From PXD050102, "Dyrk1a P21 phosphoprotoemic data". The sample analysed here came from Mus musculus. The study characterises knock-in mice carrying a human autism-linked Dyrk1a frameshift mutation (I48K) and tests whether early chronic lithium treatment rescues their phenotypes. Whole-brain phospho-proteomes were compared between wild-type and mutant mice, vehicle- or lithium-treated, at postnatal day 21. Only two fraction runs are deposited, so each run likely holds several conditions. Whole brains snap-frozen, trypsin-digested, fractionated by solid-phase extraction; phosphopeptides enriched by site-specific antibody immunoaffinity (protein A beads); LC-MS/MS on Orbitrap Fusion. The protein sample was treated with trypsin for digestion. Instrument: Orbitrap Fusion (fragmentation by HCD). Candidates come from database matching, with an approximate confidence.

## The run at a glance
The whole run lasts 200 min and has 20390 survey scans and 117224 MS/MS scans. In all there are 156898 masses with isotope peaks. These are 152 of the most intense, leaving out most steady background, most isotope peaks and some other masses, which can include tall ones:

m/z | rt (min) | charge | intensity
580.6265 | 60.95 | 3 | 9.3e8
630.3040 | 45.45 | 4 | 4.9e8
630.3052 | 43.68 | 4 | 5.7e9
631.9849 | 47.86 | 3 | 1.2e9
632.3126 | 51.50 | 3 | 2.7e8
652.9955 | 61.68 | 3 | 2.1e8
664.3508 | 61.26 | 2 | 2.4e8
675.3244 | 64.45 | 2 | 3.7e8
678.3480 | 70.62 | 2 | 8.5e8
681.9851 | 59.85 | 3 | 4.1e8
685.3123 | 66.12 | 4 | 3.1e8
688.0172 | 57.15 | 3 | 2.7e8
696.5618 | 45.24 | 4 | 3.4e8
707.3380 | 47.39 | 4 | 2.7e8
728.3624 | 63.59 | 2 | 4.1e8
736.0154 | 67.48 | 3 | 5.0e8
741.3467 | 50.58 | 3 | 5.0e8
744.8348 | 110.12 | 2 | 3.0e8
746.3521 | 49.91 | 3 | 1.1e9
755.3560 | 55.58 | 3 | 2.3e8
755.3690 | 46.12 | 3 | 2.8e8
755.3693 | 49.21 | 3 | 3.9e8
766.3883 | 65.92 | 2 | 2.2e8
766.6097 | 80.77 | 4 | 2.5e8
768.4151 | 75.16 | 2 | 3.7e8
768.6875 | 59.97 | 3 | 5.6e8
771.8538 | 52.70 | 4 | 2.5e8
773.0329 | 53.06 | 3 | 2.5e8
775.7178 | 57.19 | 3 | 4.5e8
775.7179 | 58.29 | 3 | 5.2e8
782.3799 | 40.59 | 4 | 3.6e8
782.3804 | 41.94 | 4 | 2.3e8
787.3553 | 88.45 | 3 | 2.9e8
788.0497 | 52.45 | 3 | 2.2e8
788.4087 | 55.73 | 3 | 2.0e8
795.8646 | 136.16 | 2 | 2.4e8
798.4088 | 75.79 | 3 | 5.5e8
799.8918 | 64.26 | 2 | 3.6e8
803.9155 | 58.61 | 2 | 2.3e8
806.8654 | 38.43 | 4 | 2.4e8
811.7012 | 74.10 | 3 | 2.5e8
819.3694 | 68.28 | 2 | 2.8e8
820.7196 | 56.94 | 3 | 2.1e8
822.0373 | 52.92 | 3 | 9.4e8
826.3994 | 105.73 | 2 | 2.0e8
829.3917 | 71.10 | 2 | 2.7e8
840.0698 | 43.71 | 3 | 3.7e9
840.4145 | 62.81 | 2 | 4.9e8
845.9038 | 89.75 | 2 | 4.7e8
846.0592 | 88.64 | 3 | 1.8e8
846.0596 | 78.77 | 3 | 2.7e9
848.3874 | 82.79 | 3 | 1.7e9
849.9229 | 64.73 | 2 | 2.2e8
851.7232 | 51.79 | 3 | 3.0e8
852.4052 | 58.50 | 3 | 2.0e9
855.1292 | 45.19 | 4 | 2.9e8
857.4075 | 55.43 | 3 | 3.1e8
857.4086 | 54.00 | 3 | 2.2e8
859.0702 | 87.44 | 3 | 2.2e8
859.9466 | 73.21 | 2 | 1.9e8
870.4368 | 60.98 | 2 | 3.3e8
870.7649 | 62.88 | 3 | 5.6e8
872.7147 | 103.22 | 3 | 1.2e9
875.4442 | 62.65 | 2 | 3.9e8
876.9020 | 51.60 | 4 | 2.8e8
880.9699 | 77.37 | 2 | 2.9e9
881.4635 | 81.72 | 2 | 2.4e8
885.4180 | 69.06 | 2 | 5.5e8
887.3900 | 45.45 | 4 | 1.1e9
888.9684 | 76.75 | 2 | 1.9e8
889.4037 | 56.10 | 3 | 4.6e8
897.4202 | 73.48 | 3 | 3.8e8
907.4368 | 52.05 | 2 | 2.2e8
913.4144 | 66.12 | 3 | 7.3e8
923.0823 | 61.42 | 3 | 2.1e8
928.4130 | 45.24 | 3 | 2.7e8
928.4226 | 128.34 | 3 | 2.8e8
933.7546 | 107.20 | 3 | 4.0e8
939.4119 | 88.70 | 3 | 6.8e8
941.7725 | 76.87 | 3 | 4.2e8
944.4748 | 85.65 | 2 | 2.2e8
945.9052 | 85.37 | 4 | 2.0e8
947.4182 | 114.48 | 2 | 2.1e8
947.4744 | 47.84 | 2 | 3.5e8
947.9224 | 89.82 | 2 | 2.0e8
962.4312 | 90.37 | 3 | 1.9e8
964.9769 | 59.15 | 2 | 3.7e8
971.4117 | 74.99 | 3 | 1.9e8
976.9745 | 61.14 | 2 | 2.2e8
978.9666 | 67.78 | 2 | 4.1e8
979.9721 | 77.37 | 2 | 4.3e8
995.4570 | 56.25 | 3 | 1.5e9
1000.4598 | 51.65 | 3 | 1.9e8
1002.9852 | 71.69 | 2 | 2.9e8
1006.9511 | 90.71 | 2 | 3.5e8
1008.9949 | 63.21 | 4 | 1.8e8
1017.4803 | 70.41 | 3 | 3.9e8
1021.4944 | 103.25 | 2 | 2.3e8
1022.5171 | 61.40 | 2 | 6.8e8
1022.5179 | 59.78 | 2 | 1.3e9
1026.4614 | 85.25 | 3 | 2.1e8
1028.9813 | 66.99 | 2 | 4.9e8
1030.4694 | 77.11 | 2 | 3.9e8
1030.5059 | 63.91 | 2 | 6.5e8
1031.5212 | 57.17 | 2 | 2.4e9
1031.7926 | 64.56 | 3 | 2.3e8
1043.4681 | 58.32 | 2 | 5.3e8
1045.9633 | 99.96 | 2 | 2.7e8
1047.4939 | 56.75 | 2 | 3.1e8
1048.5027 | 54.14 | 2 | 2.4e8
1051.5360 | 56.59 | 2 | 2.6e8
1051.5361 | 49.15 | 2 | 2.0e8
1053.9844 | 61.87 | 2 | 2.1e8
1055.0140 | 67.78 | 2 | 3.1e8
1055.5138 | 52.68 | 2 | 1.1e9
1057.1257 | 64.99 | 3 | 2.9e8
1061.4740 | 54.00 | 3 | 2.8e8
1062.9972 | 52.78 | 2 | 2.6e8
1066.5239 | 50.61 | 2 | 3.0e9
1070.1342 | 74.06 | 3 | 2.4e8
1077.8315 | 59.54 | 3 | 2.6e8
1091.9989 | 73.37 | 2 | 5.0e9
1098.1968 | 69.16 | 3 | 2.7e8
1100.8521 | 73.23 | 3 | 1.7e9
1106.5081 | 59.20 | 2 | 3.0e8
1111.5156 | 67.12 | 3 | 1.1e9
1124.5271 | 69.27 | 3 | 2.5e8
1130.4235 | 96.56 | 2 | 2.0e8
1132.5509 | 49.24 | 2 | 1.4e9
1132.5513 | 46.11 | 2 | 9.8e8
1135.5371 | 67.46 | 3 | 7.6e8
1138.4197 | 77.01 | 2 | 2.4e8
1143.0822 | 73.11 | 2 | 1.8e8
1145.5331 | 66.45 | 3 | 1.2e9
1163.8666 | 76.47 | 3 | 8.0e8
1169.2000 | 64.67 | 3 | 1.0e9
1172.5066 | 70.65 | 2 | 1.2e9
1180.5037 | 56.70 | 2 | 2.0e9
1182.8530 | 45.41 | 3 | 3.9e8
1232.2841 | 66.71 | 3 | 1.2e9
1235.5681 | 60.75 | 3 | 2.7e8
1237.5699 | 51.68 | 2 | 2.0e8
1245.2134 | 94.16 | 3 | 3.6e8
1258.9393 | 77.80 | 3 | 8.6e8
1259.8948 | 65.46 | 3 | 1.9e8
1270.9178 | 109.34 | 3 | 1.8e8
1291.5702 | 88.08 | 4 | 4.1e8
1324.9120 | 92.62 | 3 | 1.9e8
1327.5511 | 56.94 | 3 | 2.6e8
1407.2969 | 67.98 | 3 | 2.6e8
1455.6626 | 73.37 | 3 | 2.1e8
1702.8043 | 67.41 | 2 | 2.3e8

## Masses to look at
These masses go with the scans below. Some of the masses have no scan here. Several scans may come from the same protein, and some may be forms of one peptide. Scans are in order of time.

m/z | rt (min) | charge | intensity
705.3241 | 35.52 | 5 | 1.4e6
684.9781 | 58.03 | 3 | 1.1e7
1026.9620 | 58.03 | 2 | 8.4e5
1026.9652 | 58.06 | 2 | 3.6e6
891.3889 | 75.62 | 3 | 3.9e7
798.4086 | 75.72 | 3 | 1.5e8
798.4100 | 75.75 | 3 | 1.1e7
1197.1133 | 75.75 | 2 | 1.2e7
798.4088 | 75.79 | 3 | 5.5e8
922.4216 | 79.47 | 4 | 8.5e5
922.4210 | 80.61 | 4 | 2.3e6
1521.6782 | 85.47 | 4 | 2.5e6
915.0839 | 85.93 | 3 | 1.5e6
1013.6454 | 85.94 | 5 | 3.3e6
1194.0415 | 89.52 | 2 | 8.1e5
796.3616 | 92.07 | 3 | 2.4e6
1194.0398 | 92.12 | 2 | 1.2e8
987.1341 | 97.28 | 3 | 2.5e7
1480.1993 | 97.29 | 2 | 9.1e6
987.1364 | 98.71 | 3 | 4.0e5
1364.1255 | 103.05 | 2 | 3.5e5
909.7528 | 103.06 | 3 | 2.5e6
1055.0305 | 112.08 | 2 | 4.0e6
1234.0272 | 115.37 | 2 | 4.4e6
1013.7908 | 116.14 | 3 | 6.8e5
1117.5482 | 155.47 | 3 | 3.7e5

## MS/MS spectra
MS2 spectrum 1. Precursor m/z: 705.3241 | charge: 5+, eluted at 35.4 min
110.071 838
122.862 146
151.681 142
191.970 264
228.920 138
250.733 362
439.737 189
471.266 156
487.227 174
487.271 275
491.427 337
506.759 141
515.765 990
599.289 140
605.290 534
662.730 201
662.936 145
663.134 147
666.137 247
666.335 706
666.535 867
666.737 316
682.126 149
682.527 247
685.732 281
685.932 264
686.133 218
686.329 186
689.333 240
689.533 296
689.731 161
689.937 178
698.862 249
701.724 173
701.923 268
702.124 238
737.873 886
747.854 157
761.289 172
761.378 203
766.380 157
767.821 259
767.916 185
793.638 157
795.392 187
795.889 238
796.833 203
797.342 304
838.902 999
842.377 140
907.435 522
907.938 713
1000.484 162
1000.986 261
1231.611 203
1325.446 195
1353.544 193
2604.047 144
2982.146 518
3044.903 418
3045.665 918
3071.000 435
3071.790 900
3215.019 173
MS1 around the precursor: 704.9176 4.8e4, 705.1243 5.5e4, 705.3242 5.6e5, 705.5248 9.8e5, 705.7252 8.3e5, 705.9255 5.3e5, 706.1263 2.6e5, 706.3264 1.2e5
Peptide candidates:
#1 (+304.21)-GSESGRS(+79.97)T(+79.97)PSLSVHSDSRPPSSTYQQAPR (prob. 35%)
#2 (+304.21)-GSESGRST(+79.97)PS(+79.97)LSVHSDSRPPSSTYQQAPR (prob. 20%)
#3 (+304.21)-GSESGRS(+79.97)TPS(+79.97)LSVHSDSRPPSSTYQQAPR (prob. 10%)
#4 (+304.21)-GS(+79.97)ESGRST(+79.97)PSLSVHSDSRPPSSTYQQAPR (prob. 5%)
#5 something else (prob. 30%)
Assigned peaks (top candidate):
y15(2+) 838.902
y13(2+) 737.873
immonium H 110.071
y16(2+) iso1 907.938
y16(3+) 605.290
y16(2+) 907.435
b12-H2O(2+) iso1 797.342
precursor-H3PO4(5+) 685.732
precursor-NH3(5+) 701.923
precursor-H3PO4(5+) iso1 685.932
y18(2+) iso1 1000.986
precursor-NH3(5+) iso1 702.124
y14(2+) iso1 795.889
precursor-H3PO4(5+) iso2 686.133
b12-H2O(2+) 796.833
y11 1231.611
b6(2+) 439.737
y14(2+) 795.392
precursor-H3PO4(5+) iso3 686.329
precursor-H2O(5+) 701.724
y18(2+) 1000.484
y21(3+) 766.380
y4 471.266

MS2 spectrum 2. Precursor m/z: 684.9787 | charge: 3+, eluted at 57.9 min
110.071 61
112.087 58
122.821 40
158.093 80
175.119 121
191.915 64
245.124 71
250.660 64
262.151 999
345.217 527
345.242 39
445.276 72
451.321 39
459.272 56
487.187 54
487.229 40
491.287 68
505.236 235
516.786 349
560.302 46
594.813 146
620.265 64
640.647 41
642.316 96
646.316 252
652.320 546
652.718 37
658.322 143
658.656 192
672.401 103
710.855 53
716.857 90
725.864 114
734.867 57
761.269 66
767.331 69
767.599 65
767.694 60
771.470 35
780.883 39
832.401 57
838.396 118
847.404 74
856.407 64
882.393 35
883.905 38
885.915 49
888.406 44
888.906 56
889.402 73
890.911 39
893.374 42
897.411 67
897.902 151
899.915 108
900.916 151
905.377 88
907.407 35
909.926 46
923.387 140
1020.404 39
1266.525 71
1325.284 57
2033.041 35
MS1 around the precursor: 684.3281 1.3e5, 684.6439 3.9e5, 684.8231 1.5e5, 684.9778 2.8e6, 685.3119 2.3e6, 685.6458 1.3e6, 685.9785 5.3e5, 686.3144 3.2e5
Peptide candidates:
#1 (+304.21)-RLDVEDSS(+79.97)FDQDSR (prob. 95%)
Assigned peaks:
y2 262.151
precursor-H3PO4(3+) 652.320
b3(2+) 345.217
b6(2+) 516.786
y4 505.236
b8-H3PO4(2+) 594.813
y8-H3PO4 923.387
y1 175.119
b10-H3PO4(2+) 725.864
b3-NH3 672.401
y1-NH3 158.093
b12-H3PO4(2+) 847.404
y2-NH3 245.124
y11-H3PO4 1266.525
y6 767.331
y5 620.265
immonium R-NH3 112.087
b5(2+) 459.272
b7(2+) 560.302
y4-H2O 487.229
b13-H3PO4(2+) 890.911
b4-NH3 771.470

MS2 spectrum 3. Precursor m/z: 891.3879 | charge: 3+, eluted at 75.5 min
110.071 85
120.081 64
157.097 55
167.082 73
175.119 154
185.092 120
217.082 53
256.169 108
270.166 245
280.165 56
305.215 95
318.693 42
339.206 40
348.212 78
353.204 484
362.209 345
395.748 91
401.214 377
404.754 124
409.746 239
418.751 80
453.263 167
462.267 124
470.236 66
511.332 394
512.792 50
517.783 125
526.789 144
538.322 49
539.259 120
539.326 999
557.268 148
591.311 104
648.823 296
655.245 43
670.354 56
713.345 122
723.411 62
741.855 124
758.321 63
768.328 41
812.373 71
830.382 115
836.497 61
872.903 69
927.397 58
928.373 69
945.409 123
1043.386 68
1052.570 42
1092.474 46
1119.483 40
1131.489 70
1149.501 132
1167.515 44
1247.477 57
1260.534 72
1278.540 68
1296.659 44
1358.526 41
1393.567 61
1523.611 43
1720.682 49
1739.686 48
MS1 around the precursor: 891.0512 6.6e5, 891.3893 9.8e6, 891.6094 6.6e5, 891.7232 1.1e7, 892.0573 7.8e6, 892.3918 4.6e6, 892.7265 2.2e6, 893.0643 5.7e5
Peptide candidates:
#1 (+304.21)-PHPSISEEDEGFDC(+57.02)LSS(+79.97)PER (prob. 98%)
Assigned peaks:
b2 539.326
b4-H2O(2+) 353.204
a2 511.332
y3 401.214
b4(2+) 362.209
b9(2+) 648.823
b2(2+) 270.166
b5-H2O(2+) 409.746
b6-H2O(2+) 453.263
y1 175.119
y5-H3PO4 557.268
b7(2+) 526.789
y10-H3PO4 1149.501
b7-H2O(2+) 517.783
b6(2+) 462.267
b11(2+) 741.855
y8-H3PO4 945.409
b10(2+) 713.345
internal PS 185.092
y7-H3PO4 830.382
b8(2+) 591.311
cleaved tag 305.215
immonium H 110.071
b5(2+) 418.751
internal PS-H2O 167.082
b13(2+) 872.903
y8 1043.386
y11-H3PO4 1278.540
y4-H3PO4 470.236
immonium F 120.081
b4 723.411
b5 836.497
y12-H3PO4 1393.567
y10 1247.477
y6-H3PO4 670.354
internal PS-CO 157.097
internal SE 217.082
y9-H3PO4 1092.474
y5 655.245
b7 1052.570
b3(2+) 318.693
y6 768.328

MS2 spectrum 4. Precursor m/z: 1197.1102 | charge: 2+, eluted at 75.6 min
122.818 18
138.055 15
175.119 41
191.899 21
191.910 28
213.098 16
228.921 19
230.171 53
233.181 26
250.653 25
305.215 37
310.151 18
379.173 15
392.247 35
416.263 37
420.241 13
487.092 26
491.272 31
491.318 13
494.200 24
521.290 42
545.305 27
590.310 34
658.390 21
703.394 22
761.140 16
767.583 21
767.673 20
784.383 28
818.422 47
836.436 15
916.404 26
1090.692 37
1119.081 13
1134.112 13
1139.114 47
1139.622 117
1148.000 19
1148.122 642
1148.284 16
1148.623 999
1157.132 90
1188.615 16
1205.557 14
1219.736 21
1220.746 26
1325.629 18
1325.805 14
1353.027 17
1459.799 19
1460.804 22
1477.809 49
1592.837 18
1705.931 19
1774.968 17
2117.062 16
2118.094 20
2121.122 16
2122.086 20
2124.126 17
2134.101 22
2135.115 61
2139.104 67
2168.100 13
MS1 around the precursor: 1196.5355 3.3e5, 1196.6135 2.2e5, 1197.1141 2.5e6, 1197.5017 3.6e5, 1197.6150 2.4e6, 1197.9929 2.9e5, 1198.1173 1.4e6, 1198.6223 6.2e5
Peptide candidates:
#1 (+304.21)-SES(+79.97)LDEEEK(+304.21)LELQR (prob. 99%)
Assigned peaks:
precursor-H3PO4(2+) iso1 1148.623
precursor-H3PO4(2+) 1148.122
y9 1477.809
b5-H3PO4 818.422
b2 521.290
y1 175.119
y6 1090.692
cleaved tag 305.215
y3 416.263
b1 392.247
b3-H3PO4 590.310
y4 545.305
y7 iso1 1220.746
b5 916.404
y9-NH3 1460.804
b4-H3PO4 703.394
y5 658.390
y7 1219.736
y11 1705.931
y9-H2O 1459.799
y10 1592.837
y12-H3PO4 1774.968
b13-H3PO4 2121.122
b8-H3PO4 1205.557

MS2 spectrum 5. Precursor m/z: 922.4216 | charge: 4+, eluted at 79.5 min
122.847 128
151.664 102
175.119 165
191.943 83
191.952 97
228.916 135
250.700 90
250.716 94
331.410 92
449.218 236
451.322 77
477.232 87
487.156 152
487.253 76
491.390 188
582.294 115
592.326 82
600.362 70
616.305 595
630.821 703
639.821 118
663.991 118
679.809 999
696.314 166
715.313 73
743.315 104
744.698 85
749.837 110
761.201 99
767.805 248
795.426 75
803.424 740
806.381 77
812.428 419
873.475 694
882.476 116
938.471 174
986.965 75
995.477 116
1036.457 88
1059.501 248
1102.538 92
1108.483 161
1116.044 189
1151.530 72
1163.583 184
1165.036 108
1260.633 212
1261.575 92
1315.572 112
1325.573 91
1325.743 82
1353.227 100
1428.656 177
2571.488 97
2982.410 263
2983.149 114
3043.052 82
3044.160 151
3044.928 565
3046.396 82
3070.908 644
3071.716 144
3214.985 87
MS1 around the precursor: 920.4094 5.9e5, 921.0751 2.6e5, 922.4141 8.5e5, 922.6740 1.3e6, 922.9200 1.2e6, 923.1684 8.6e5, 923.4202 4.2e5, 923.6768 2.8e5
Peptide candidates:
#1 (+304.21)-TGEQT(+79.97)PPHEHIC(+57.02)LSDELPPQGS(+79.97)PVPTQDR (prob. 90%)
Assigned peaks:
y12(2+) 679.809
b5-H3PO4 803.424
y12-H3PO4(2+) 630.821
y5 616.305
y7 812.428
b16-H3PO4(2+) 1059.501
y12-H3PO4 1260.633
b17-H3PO4(2+) 1116.044
y11-H3PO4 1163.583
y9-H3PO4 938.471
b15(3+) 696.314
y1 175.119
b16(2+) 1108.483
y11-H3PO4(2+) 582.294
b10(2+) 749.837
b17(2+) 1165.036
y11 1261.575
y9 1036.457
b3 592.326
b11(2+) 806.381

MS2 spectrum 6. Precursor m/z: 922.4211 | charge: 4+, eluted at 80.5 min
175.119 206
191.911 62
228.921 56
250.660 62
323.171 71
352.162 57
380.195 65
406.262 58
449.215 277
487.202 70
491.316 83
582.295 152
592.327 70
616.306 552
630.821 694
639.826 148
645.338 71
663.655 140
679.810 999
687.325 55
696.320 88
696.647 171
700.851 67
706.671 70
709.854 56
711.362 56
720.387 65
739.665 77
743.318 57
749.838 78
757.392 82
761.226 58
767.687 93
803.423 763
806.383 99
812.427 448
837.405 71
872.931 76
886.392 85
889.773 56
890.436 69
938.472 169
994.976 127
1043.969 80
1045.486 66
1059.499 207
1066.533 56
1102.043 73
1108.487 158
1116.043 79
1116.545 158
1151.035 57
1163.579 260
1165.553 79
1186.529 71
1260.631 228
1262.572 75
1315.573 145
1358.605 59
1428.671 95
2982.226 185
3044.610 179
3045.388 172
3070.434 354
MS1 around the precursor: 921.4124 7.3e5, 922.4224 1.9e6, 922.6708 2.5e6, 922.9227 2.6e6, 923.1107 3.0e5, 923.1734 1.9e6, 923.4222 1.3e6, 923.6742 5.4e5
Same precursor as scan 5. Shared peaks include that scan's b3, b10(2+), b11(2+), b16(2+), y1, y5, y7 and y12(2+).
Peptide candidates:
#1 (+304.21)-TGEQT(+79.97)PPHEHIC(+57.02)LSDELPPQGS(+79.97)PVPTQDR (prob. 99%)
Assigned peaks:
y12(2+) 679.810
b5-H3PO4 803.423
y12-H3PO4(2+) 630.821
y5 616.306
y7 812.427
b25-H3PO4 3070.434
y11-H3PO4 1163.579
y12-H3PO4 1260.631
b16-H3PO4(2+) 1059.499
y1 175.119
y9-H3PO4 938.472
b17-H3PO4(2+) iso1 1116.545
b16(2+) 1108.487
y11-H3PO4(2+) 582.295
b15-H3PO4(2+) 994.976
b11(2+) 806.383
b12(2+) 886.392
b11-H3PO4(2+) 757.392
b15(2+) 1043.969
b17-H3PO4(2+) 1116.043
b10(2+) 749.838
b12-H3PO4(2+) 837.405
internal PPQ 323.171
b3 592.327
b10-H3PO4(2+) 700.851
b4 720.387
internal EHI 380.195
y12 1358.605
b1 406.262
y10-H3PO4 1066.533
internal PPHEHI 711.362

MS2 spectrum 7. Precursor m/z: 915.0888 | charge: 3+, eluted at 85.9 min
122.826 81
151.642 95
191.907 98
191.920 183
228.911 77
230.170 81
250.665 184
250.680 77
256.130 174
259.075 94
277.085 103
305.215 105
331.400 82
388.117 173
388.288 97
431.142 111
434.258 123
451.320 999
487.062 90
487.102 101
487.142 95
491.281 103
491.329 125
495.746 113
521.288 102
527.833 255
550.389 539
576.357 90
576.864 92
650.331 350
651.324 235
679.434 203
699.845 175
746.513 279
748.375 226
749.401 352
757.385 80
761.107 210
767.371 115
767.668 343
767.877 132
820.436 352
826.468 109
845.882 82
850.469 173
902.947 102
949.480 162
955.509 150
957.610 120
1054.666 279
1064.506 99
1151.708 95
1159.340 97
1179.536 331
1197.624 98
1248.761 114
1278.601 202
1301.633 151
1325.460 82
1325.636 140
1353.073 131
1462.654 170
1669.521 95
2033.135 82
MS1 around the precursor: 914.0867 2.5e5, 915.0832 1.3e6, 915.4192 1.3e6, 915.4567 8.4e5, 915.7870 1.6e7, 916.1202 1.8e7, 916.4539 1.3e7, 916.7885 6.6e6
Peptide candidates:
#1 (+304.21)-ETDVAEDDVDS(+79.97)VEEM(+15.99)EVK(+304.21) (prob. 99%)
Assigned peaks:
y1 451.320
y2 550.389
b4 749.401
b5 820.436
b3 650.331
b8 1179.536
y3 679.434
b9 1278.601
b11-H3PO4 1462.654
b6 949.480
y5 955.509
b1 434.258
internal AEDD 431.142
y4 826.468
cleaved tag 305.215
b7 1064.506

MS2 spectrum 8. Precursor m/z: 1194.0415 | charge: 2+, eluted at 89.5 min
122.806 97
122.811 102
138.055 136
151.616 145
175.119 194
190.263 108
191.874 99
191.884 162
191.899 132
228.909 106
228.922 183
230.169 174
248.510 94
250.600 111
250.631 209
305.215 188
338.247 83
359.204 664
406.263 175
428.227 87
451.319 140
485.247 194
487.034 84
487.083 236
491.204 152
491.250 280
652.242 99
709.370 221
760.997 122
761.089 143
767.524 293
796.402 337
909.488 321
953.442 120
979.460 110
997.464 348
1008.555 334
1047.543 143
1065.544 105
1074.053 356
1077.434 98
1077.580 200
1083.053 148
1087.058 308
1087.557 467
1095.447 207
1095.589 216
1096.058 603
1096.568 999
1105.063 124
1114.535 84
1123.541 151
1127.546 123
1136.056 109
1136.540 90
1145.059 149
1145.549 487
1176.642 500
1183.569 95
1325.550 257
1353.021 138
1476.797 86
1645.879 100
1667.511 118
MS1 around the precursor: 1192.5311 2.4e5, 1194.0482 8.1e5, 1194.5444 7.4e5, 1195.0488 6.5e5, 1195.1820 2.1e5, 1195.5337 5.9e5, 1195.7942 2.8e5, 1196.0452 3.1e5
Peptide candidates:
#1 (+304.21)-TSSESIVSVPASSTS(+79.97)GS(+79.97)PSR (prob. 80%)
#2 (+304.21)-TSSESIVSVPASS(+79.97)TSGS(+79.97)PSR (prob. 5%)
#3 (+304.21)-TSSESIVSVPAS(+79.97)STSGS(+79.97)PSR (prob. 5%)
Assigned peaks (top candidate):
y3 359.204
b9-H2O 1176.642
b5 796.402
b7 1008.555
b6 909.488
b4 709.370
b8 1095.589
y11-H3PO4 1095.447
b8-H2O 1077.580
y5-H3PO4 485.247
y1 175.119
cleaved tag 305.215
b1 406.263
precursor-H3PO4(2+) 1145.059
y6-H3PO4 652.242
y4-H3PO4 428.227

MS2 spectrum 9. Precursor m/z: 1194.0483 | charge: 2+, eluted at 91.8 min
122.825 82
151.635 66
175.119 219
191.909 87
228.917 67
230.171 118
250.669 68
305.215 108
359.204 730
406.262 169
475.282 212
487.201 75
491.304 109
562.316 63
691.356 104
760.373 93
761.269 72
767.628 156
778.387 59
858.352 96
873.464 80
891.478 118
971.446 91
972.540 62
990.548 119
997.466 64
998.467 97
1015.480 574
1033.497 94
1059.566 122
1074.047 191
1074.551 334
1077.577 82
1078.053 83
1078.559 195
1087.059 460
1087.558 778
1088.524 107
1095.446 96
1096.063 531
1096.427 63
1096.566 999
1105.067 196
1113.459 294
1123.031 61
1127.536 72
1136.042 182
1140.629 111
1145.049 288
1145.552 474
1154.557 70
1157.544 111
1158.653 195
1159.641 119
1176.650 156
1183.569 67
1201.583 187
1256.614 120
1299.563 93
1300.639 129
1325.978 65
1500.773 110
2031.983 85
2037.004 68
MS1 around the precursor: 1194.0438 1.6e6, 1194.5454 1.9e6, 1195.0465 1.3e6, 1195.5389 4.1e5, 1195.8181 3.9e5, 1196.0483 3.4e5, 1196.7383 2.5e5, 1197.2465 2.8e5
Peptide candidates:
#1 (+304.21)-TS(+79.97)SESIVSVPASSTSGS(+79.97)PSR (prob. 40%)
#2 (+304.21)-TSS(+79.97)ESIVSVPASSTSGS(+79.97)PSR (prob. 25%)
#3 (+304.21)-TS(+79.97)SESIVSVPAS(+79.97)STSGSPSR (prob. 10%)
#4 (+304.21)-TSS(+79.97)ESIVSVPAS(+79.97)STSGSPSR (prob. 5%)
#5 something else (prob. 20%)
Assigned peaks (top candidate):
y3 359.204
y11-H3PO4 1015.480
precursor-H3PO4(2+) iso1 1145.552
y11 1113.459
precursor-H3PO4(2+) 1145.049
y1 175.119
b2-H3PO4 475.282
y13-H3PO4 1201.583
b1 406.262
b9-H3PO4 1176.650
y14-H3PO4 1300.639
b9-H2O 1256.614
b7-H3PO4 990.548
b6-H3PO4 891.478
b8-H2O 1157.544
y16-H3PO4 1500.773
cleaved tag 305.215
b7 1088.524
b4-H3PO4 691.356
y11-H2O 1095.446
y13 1299.563
b6-H2O 971.446
b8-H3PO4 1077.577
y11-NH3 1096.427
b3-H3PO4 562.316
b5-H3PO4 778.387

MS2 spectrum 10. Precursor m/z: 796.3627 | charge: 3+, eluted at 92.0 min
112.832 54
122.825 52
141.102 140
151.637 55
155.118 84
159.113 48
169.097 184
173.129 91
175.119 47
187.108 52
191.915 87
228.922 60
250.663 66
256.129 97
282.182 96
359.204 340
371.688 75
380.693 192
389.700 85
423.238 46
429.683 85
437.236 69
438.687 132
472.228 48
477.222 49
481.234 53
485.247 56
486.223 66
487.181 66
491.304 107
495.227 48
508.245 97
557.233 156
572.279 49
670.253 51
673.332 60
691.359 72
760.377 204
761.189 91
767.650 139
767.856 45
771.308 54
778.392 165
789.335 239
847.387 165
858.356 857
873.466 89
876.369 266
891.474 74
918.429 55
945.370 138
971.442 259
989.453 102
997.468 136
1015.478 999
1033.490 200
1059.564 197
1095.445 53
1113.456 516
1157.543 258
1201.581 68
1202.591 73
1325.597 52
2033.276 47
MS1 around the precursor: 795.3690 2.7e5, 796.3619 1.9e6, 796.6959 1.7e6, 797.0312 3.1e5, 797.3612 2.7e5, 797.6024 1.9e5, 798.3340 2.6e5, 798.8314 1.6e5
Peptide candidates:
#1 (+304.21)-TS(+79.97)SESIVSVPASSTSGS(+79.97)PSR (prob. 50%)
#2 (+304.21)-TSS(+79.97)ESIVSVPASSTSGS(+79.97)PSR (prob. 25%)
#3 (+304.21)-T(+79.97)SSESIVSVPASSTSGS(+79.97)PSR (prob. 20%)
Assigned peaks (top candidate):
y11-H3PO4 1015.478
b5-H2O 858.356
y11 1113.456
y3 359.204
b5 876.369
b6-H2O 971.442
b8-H2O 1157.543
b4 789.335
internal PA 169.097
b5-H3PO4 778.392
y9-H3PO4 847.387
y11(2+) 557.233
internal PA-CO 141.102
y9 945.370
b6 989.453
internal PAS 256.129
y11-H3PO4(2+) 508.245
b6-H3PO4 891.474
y13-H3PO4 iso1 1202.591
b4-H3PO4 691.359
y13-H3PO4 1201.581
y7-H3PO4 673.332
y5-H3PO4 485.247
y10-H3PO4 918.429
y7 771.308
y11-H2O 1095.445
internal VS 187.108
y6 670.253
y6-H3PO4 572.279
internal VS-CO 159.113
y1 175.119

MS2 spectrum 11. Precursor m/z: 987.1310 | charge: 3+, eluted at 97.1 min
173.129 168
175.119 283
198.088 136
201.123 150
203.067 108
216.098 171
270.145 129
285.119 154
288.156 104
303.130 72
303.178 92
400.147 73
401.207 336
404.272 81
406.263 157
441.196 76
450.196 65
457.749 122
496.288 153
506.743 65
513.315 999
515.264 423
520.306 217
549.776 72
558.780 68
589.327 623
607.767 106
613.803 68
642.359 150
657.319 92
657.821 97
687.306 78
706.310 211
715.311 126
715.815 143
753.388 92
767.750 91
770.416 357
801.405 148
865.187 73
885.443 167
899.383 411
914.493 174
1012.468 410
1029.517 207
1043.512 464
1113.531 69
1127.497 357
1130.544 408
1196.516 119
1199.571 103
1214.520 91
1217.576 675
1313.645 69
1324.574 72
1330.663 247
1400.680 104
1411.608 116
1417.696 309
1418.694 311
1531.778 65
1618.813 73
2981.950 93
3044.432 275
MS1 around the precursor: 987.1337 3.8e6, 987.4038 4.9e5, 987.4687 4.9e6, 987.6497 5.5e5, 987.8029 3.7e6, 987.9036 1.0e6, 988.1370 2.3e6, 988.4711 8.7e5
Peptide candidates:
#1 (+304.21)-TNS(+79.97)PDLDSQSLSLSSGTDQEPLQR (prob. 99%)
Assigned peaks:
y4 513.315
y11 1217.576
b3-H3PO4 589.327
y9 1043.512
b5 899.383
b6 1012.468
y10 1130.544
y6 770.416
b7 1127.497
y13 iso1 1418.694
y13 1417.696
y1 175.119
y12 1330.663
b2 520.306
b7-H3PO4 1029.517
b6-H3PO4 914.493
internal SQ 216.098
internal SL-CO 173.129
y7 885.443
b1 406.263
internal SQS-H2O 285.119
y4-NH3 496.288
y5 642.359
internal SL 201.123
b5-H3PO4 801.405
internal SQ-H2O 198.088
internal SLS-H2O 270.145
b8-H2O 1196.516
b10-H2O 1411.608
internal DS 203.067
internal SLS 288.156
y11-H2O 1199.571
y12-NH3(2+) iso1 657.821
y12-NH3(2+) 657.319
y2 303.178
y6-NH3 753.388
b8 1214.520
b3 687.306
internal PDLD 441.196
b9-H2O 1324.574
internal SQS 303.130
y12-NH3 1313.645

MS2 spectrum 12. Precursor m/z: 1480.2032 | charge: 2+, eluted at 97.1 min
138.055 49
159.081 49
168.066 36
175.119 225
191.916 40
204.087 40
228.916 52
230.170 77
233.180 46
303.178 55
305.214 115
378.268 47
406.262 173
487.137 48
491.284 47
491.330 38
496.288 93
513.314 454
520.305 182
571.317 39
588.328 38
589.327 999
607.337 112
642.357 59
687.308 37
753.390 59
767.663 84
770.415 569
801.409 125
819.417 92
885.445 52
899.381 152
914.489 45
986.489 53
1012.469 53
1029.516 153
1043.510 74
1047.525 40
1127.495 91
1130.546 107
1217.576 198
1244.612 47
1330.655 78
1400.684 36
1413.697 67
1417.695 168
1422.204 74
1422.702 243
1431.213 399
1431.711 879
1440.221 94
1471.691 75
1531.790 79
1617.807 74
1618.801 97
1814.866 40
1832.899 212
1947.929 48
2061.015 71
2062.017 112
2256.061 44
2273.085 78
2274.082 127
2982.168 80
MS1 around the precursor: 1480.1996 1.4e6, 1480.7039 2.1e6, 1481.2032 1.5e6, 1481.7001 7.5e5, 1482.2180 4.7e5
Same neutral mass as scan 11, at another charge and at about the same time. Recurring here: scan 11's y5, y6, y7, y9, y10, y11, y12 and y13.
Peptide candidates:
#1 (+304.21)-TNS(+79.97)PDLDSQSLSLSSGTDQEPLQR (prob. 99%)
Assigned peaks:
b3-H3PO4 589.327
precursor-H3PO4(2+) iso1 1431.711
y6 770.415
y4 513.314
precursor-H3PO4(2+) 1431.213
y1 175.119
y17 1832.899
y11 1217.576
b2 520.305
b1 406.262
y13 1417.695
b7-H3PO4 1029.516
b5 899.381
y21 iso1 2274.082
b5-H3PO4 801.409
cleaved tag 305.214
y19 iso1 2062.017
y10 1130.546
y15 iso1 1618.801
y4-NH3 496.288
b7 1127.495
y12 1330.655
y21 2273.085
precursor-NH3(2+) 1471.691
y15 1617.807
y9 1043.510
y19 2061.015
y6-NH3 753.390
y5 642.357
y2 303.178
b6 1012.469
y8 986.489
y7 885.445
y18 1947.929
b9-H3PO4 1244.612
a1 378.268
b6-H3PO4 914.489
y21-NH3 2256.061
b3 687.308

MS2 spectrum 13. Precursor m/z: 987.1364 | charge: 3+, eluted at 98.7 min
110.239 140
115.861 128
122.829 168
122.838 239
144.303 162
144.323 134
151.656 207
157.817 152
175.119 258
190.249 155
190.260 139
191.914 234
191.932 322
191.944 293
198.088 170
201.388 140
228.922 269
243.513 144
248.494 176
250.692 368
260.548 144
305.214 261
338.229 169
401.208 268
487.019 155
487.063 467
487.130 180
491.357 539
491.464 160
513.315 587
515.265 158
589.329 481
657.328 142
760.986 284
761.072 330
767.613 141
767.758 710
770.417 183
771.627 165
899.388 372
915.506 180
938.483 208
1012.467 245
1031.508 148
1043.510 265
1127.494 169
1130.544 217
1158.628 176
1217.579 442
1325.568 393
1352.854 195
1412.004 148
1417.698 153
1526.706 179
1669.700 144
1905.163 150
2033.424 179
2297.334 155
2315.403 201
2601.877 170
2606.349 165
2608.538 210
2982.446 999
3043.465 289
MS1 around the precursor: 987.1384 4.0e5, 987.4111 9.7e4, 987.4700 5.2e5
Same neutral mass as scan 12, at another charge, but 2 min later. Shared peaks include that scan's b7, y1, y4, y6, y9, y10, y11 and y13.
Peptide candidates:
#1 (+304.21)-TNS(+79.97)PDLDSQSLSLSSGTDQEPLQR (prob. 85%)
#2 (+304.21)-T(+79.97)NSPDLDSQSLSLSSGTDQEPLQR (prob. 5%)
Assigned peaks (top candidate):
y4 513.315
b3-H3PO4 589.329
y11 1217.579
b9-NH3 1325.568
b5 899.388
y9 1043.510
cleaved tag 305.214
y1 175.119
b6 1012.467
y10 1130.544
y6 770.417
b7 1127.494
y13 1417.698

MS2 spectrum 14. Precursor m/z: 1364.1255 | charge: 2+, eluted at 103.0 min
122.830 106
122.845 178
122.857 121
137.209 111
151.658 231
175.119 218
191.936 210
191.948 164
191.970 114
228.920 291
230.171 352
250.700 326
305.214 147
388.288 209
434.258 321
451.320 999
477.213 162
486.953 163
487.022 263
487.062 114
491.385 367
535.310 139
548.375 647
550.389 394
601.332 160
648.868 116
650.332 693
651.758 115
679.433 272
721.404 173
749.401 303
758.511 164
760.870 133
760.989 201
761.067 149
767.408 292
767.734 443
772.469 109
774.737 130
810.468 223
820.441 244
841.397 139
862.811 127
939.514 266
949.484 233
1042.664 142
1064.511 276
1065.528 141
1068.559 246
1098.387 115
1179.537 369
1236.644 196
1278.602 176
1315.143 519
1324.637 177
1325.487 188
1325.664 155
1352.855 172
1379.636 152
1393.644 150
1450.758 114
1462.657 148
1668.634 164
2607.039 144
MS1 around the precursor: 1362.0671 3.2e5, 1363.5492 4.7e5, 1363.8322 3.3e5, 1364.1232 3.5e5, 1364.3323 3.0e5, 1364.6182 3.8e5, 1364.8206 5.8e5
Relative to scan 7, the neutral mass is about 16.01 Da lighter. The peaks in common include that scan's b5, b6, b7, b8, b9, y1, y2 and y3. Moved by the same mass: that scan's y4 to 810.468, y5 to 939.514.
Peptide candidates:
#1 (+304.21)-ETDVAEDDVDS(+79.97)VEEMEVK(+304.21) (prob. 99%)
Assigned peaks:
y1 451.320
b3 650.332
precursor-H3PO4(2+) 1315.143
y2 550.389
b8 1179.537
b1 434.258
b4 749.401
b7 1064.511
y3 679.433
y5 939.514
y6 1068.559
b5 820.441
b6 949.484
y4 810.468
y8-H3PO4 1236.644
b9 1278.602
a4 721.404
b10 1393.644
b11-H3PO4 1462.657
cleaved tag 305.214
b2 535.310
y10-H3PO4 1450.758

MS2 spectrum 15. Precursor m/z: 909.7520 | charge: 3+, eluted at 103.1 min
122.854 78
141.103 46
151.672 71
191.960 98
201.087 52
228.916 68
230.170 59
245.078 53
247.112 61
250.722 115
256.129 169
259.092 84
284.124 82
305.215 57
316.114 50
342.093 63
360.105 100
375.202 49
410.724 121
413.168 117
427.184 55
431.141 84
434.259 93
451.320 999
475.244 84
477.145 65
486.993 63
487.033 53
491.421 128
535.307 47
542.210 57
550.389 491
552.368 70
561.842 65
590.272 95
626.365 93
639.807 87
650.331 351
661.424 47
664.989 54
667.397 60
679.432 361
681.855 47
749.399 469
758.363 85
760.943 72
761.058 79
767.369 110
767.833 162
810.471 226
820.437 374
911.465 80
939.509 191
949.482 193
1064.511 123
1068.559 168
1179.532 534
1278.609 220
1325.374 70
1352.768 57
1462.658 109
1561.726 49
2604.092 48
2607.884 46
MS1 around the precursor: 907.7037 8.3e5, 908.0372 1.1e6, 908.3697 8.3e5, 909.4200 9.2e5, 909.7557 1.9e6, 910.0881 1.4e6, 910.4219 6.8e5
Same neutral mass as scan 14, in a different charge state and at about the same time. Recurring here: scan 14's b8, b9, y1, y2, y3, y4, y5 and y6.
Peptide candidates:
#1 (+304.21)-ETDVAEDDVDS(+79.97)VEEMEVK(+304.21) (prob. 99%)
Assigned peaks:
y1 451.320
b8 1179.532
y2 550.389
b4 749.399
b5 820.437
y3 679.432
b3 650.331
y4 810.471
b9 1278.609
b6 949.482
y5 939.509
y6 1068.559
b7 1064.511
b11-H3PO4 1462.658
internal EDD 360.105
b1 434.259
internal AEDD 431.141
internal EE 259.092
internal EDD-H2O 342.093
cleaved tag 305.215
internal ED 245.078
internal AE 201.087
internal AED 316.114
b12-H3PO4 1561.726
y3-H2O 661.424
b2 535.307

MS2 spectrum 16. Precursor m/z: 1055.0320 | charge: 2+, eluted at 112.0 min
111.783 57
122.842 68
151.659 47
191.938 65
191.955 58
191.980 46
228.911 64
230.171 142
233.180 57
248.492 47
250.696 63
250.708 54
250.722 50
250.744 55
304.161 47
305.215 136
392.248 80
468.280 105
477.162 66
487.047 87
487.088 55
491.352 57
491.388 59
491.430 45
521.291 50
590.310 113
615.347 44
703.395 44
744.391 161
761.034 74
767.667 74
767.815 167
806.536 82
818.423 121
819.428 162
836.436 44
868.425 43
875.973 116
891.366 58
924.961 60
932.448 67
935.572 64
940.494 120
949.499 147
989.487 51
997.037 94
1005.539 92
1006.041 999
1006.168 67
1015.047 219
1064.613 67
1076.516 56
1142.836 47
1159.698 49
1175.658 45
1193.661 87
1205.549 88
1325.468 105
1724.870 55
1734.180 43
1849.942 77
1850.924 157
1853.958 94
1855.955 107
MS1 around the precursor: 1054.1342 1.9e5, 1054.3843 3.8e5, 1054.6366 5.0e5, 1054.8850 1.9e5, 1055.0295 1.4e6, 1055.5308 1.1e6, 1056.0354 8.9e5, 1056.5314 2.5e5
Compared with scan 4, the neutral mass is about 284.16 Da lighter. The peaks in common include that scan's b1 and b2. Moved by the same mass: that scan's y6 to 806.536 (y4 here), y7 to 935.572 (y5 here), y9 to 1193.661 (y7 here).
Peptide candidates:
#1 (+304.21)-SES(+79.97)LDEEEK(+304.21)LEL (prob. 99%)
Assigned peaks:
precursor-H3PO4(2+) 1006.041
b9-H3PO4(2+) 819.428
cleaved tag 305.215
b5-H3PO4 818.423
b11-H3PO4(2+) 940.494
b10-H3PO4(2+) 875.973
b3-H3PO4 590.310
b8-H3PO4 1205.549
y7 1193.661
y4 806.536
b1 392.248
y6 1064.613
y5 935.572
b10(2+) 924.961
b7-H3PO4 1076.516
b11(2+) 989.487
b2 521.291
y7-H2O 1175.658
b4-H3PO4 703.395
b9(2+) 868.425

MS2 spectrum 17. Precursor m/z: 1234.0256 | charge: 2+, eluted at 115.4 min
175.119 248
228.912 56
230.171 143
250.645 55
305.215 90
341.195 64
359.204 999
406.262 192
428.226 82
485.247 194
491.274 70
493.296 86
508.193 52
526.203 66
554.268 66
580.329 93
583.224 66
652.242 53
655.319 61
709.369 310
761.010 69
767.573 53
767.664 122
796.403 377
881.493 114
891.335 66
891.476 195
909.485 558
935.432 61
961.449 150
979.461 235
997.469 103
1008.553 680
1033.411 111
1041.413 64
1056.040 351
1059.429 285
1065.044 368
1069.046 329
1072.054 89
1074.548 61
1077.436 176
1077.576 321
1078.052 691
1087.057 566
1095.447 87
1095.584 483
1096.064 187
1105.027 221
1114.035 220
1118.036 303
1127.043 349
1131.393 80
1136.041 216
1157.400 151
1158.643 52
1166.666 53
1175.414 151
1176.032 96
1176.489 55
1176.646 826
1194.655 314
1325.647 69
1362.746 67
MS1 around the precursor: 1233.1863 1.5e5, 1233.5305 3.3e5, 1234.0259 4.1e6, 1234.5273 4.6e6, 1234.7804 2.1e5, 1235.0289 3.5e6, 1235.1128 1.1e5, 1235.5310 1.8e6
Peptide candidates:
#1 (+304.21)-TSSESIVSVPASS(+79.97)TS(+79.97)GS(+79.97)PSR (prob. 40%)
#2 (+304.21)-TSSESIVSVPAS(+79.97)STS(+79.97)GS(+79.97)PSR (prob. 35%)
#3 (+304.21)-TSSESIVSVPASST(+79.97)S(+79.97)GS(+79.97)PSR (prob. 20%)
Assigned peaks (top candidate):
y3 359.204
b9-H2O 1176.646
b7 1008.553
b6 909.485
b8 1095.584
b5 796.403
b8-H2O 1077.576
b9 1194.655
b4 709.369
y1 175.119
b6-H2O 891.476
y5-H3PO4 485.247
b1 406.262
y11-H3PO4 1175.414
a6 881.493
b3 580.329
cleaved tag 305.215
b2 493.296
y4-H3PO4 428.226
b11 1362.746
y4 526.203
y5 583.224
y3-H2O 341.195
y6-H3PO4 652.242
a9 1166.666
y4-H2O 508.193

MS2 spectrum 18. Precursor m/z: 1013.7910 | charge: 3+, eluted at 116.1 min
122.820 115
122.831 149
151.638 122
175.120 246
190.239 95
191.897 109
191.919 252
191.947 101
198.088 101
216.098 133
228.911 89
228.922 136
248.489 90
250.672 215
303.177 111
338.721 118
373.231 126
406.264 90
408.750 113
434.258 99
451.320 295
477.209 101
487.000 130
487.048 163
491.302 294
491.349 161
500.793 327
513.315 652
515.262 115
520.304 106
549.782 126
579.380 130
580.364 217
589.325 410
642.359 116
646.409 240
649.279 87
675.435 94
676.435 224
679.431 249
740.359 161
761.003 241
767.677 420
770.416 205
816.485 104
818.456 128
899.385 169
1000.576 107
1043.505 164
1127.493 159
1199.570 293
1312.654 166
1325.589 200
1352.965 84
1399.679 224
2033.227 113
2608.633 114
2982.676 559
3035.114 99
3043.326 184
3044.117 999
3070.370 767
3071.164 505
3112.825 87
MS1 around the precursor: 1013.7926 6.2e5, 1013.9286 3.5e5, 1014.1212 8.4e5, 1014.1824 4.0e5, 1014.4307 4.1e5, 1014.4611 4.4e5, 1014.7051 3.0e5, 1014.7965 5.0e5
Relative to scan 12, this peptide measures about 79.96 Da heavier. The peaks in common include that scan's b5, b7, y1, y2, y4, y5, y6 and y9.
Peptide candidates:
#1 (+304.21)-TNS(+79.97)PDLDSQSLSLSS(+79.97)GTDQEPLQR (prob. 60%)
#2 (+304.21)-TNS(+79.97)PDLDSQSLSLS(+79.97)SGTDQEPLQR (prob. 35%)
Assigned peaks (top candidate):
y4 513.315
b3-H3PO4 589.325
y11-H3PO4 1199.570
y1 175.120
y13-H3PO4 1399.679
y6 770.416
b5 899.385
y12-H3PO4 1312.654
y9 1043.505
b7 1127.493
y5 642.359
y2 303.177
b2 520.304
b1 406.264
y11(2+) 649.279

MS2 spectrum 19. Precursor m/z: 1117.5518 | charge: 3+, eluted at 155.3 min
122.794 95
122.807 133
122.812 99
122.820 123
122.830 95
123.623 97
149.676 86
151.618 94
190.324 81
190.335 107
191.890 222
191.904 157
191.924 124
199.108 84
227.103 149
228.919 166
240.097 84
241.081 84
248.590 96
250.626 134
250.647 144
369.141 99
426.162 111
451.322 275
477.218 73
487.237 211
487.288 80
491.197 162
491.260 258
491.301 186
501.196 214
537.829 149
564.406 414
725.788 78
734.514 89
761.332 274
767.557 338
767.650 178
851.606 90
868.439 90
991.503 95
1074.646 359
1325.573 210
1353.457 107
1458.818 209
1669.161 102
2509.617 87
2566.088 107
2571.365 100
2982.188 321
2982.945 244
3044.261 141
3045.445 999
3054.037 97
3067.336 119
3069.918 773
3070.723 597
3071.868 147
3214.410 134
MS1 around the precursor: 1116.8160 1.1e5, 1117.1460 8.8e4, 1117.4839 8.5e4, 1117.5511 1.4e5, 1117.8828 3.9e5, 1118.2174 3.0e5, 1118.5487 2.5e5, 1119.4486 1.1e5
Peptide candidates:
#1 (+42.01)-SEQGGLT(+79.97)PTILEEGQTEPESAPENGILK(+304.21) (prob. 45%)
#2 (+42.01)-SEQGGLTPT(+79.97)ILEEGQTEPESAPENGILK(+304.21) (prob. 5%)
#3 something else (prob. 50%)
Assigned peaks (top candidate):
y2 564.406
y7 1074.646
y1 451.322
b5 501.196
y11 1458.818
y7(2+) 537.829
b4-H2O 426.162
b3-H2O 369.141
y4 734.514
b2-H2O 241.081

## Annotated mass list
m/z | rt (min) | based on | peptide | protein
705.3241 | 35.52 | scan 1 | (+304.21)-GSESGRS(+79.97)T(+79.97)PSLSVHSDSRPPSSTYQQAPR (only a guess) | Ablim2, if the peptide is right
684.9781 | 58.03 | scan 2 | (+304.21)-RLDVEDSS(+79.97)FDQDSR | Ablim2
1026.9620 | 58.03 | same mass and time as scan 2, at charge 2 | (+304.21)-RLDVEDSS(+79.97)FDQDSR | Ablim2
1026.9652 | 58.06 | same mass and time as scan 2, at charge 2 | (+304.21)-RLDVEDSS(+79.97)FDQDSR | Ablim2
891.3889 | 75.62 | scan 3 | (+304.21)-PHPSISEEDEGFDC(+57.02)LSS(+79.97)PER | Mapk8ip1
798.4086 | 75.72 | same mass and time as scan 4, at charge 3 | (+304.21)-SES(+79.97)LDEEEK(+304.21)LELQR | Arpp21
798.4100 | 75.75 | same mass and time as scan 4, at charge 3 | (+304.21)-SES(+79.97)LDEEEK(+304.21)LELQR | Arpp21
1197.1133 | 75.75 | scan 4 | (+304.21)-SES(+79.97)LDEEEK(+304.21)LELQR | Arpp21
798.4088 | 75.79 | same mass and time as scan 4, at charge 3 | (+304.21)-SES(+79.97)LDEEEK(+304.21)LELQR | Arpp21
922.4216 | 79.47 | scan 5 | (+304.21)-TGEQT(+79.97)PPHEHIC(+57.02)LSDELPPQGS(+79.97)PVPTQDR | Mapk8ip1
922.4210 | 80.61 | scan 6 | (+304.21)-TGEQT(+79.97)PPHEHIC(+57.02)LSDELPPQGS(+79.97)PVPTQDR | Mapk8ip1
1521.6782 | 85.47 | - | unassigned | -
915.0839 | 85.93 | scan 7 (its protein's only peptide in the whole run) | (+304.21)-ETDVAEDDVDS(+79.97)VEEM(+15.99)EVK(+304.21) | Tsr2 (rests on one peptide)
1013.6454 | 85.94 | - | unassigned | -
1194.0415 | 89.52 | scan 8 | (+304.21)-TSSESIVSVPASSTS(+79.97)GS(+79.97)PSR (site uncertain) | Ablim2
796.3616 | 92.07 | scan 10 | (+304.21)-TS(+79.97)SESIVSVPASSTSGS(+79.97)PSR (site uncertain) | Ablim2
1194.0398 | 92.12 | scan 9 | (+304.21)-TS(+79.97)SESIVSVPASSTSGS(+79.97)PSR (only a guess) | Ablim2, if the peptide is right
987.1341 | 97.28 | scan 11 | (+304.21)-TNS(+79.97)PDLDSQSLSLSSGTDQEPLQR | Ablim2
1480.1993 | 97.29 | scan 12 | (+304.21)-TNS(+79.97)PDLDSQSLSLSSGTDQEPLQR | Ablim2
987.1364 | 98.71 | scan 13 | (+304.21)-TNS(+79.97)PDLDSQSLSLSSGTDQEPLQR (site uncertain) | Ablim2
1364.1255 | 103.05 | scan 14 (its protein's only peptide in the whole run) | (+304.21)-ETDVAEDDVDS(+79.97)VEEMEVK(+304.21) | Tsr2 (rests on one peptide)
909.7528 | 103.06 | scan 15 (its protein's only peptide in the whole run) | (+304.21)-ETDVAEDDVDS(+79.97)VEEMEVK(+304.21) | Tsr2 (rests on one peptide)
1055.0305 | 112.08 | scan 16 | (+304.21)-SES(+79.97)LDEEEK(+304.21)LEL | Arpp21
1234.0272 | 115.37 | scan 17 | (+304.21)-TSSESIVSVPASS(+79.97)TS(+79.97)GS(+79.97)PSR (site uncertain) | Ablim2
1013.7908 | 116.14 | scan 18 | (+304.21)-TNS(+79.97)PDLDSQSLSLSS(+79.97)GTDQEPLQR (site uncertain) | Ablim2
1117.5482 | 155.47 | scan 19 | (+42.01)-SEQGGLT(+79.97)PTILEEGQTEPESAPENGILK(+304.21) (only a guess) | Arpp21, if the peptide is right

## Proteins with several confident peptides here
- Scans 2, 8, 10, 11, 12, 13, 17 and 18: 3 peptides of Actin-binding LIM protein 2 (Ablim2, Q8BL65). These scans cover residues 278-297, 446-459 and 475-498 of its 612 residues. Scans 1 and 9 may belong here too.
- Scans 3, 5 and 6: 2 peptides of C-Jun-amino-terminal kinase-interacting protein 1 (Mapk8ip1, Q9WVI9). These scans cover residues 197-225 and 321-340 of its 707 residues.
- Scans 4 and 16: 2 peptides of cAMP-regulated phosphoprotein 21 (Arpp21, Q9DCB4). These scans cover residues 30-43 of its 807 residues. Scan 19 may belong here too.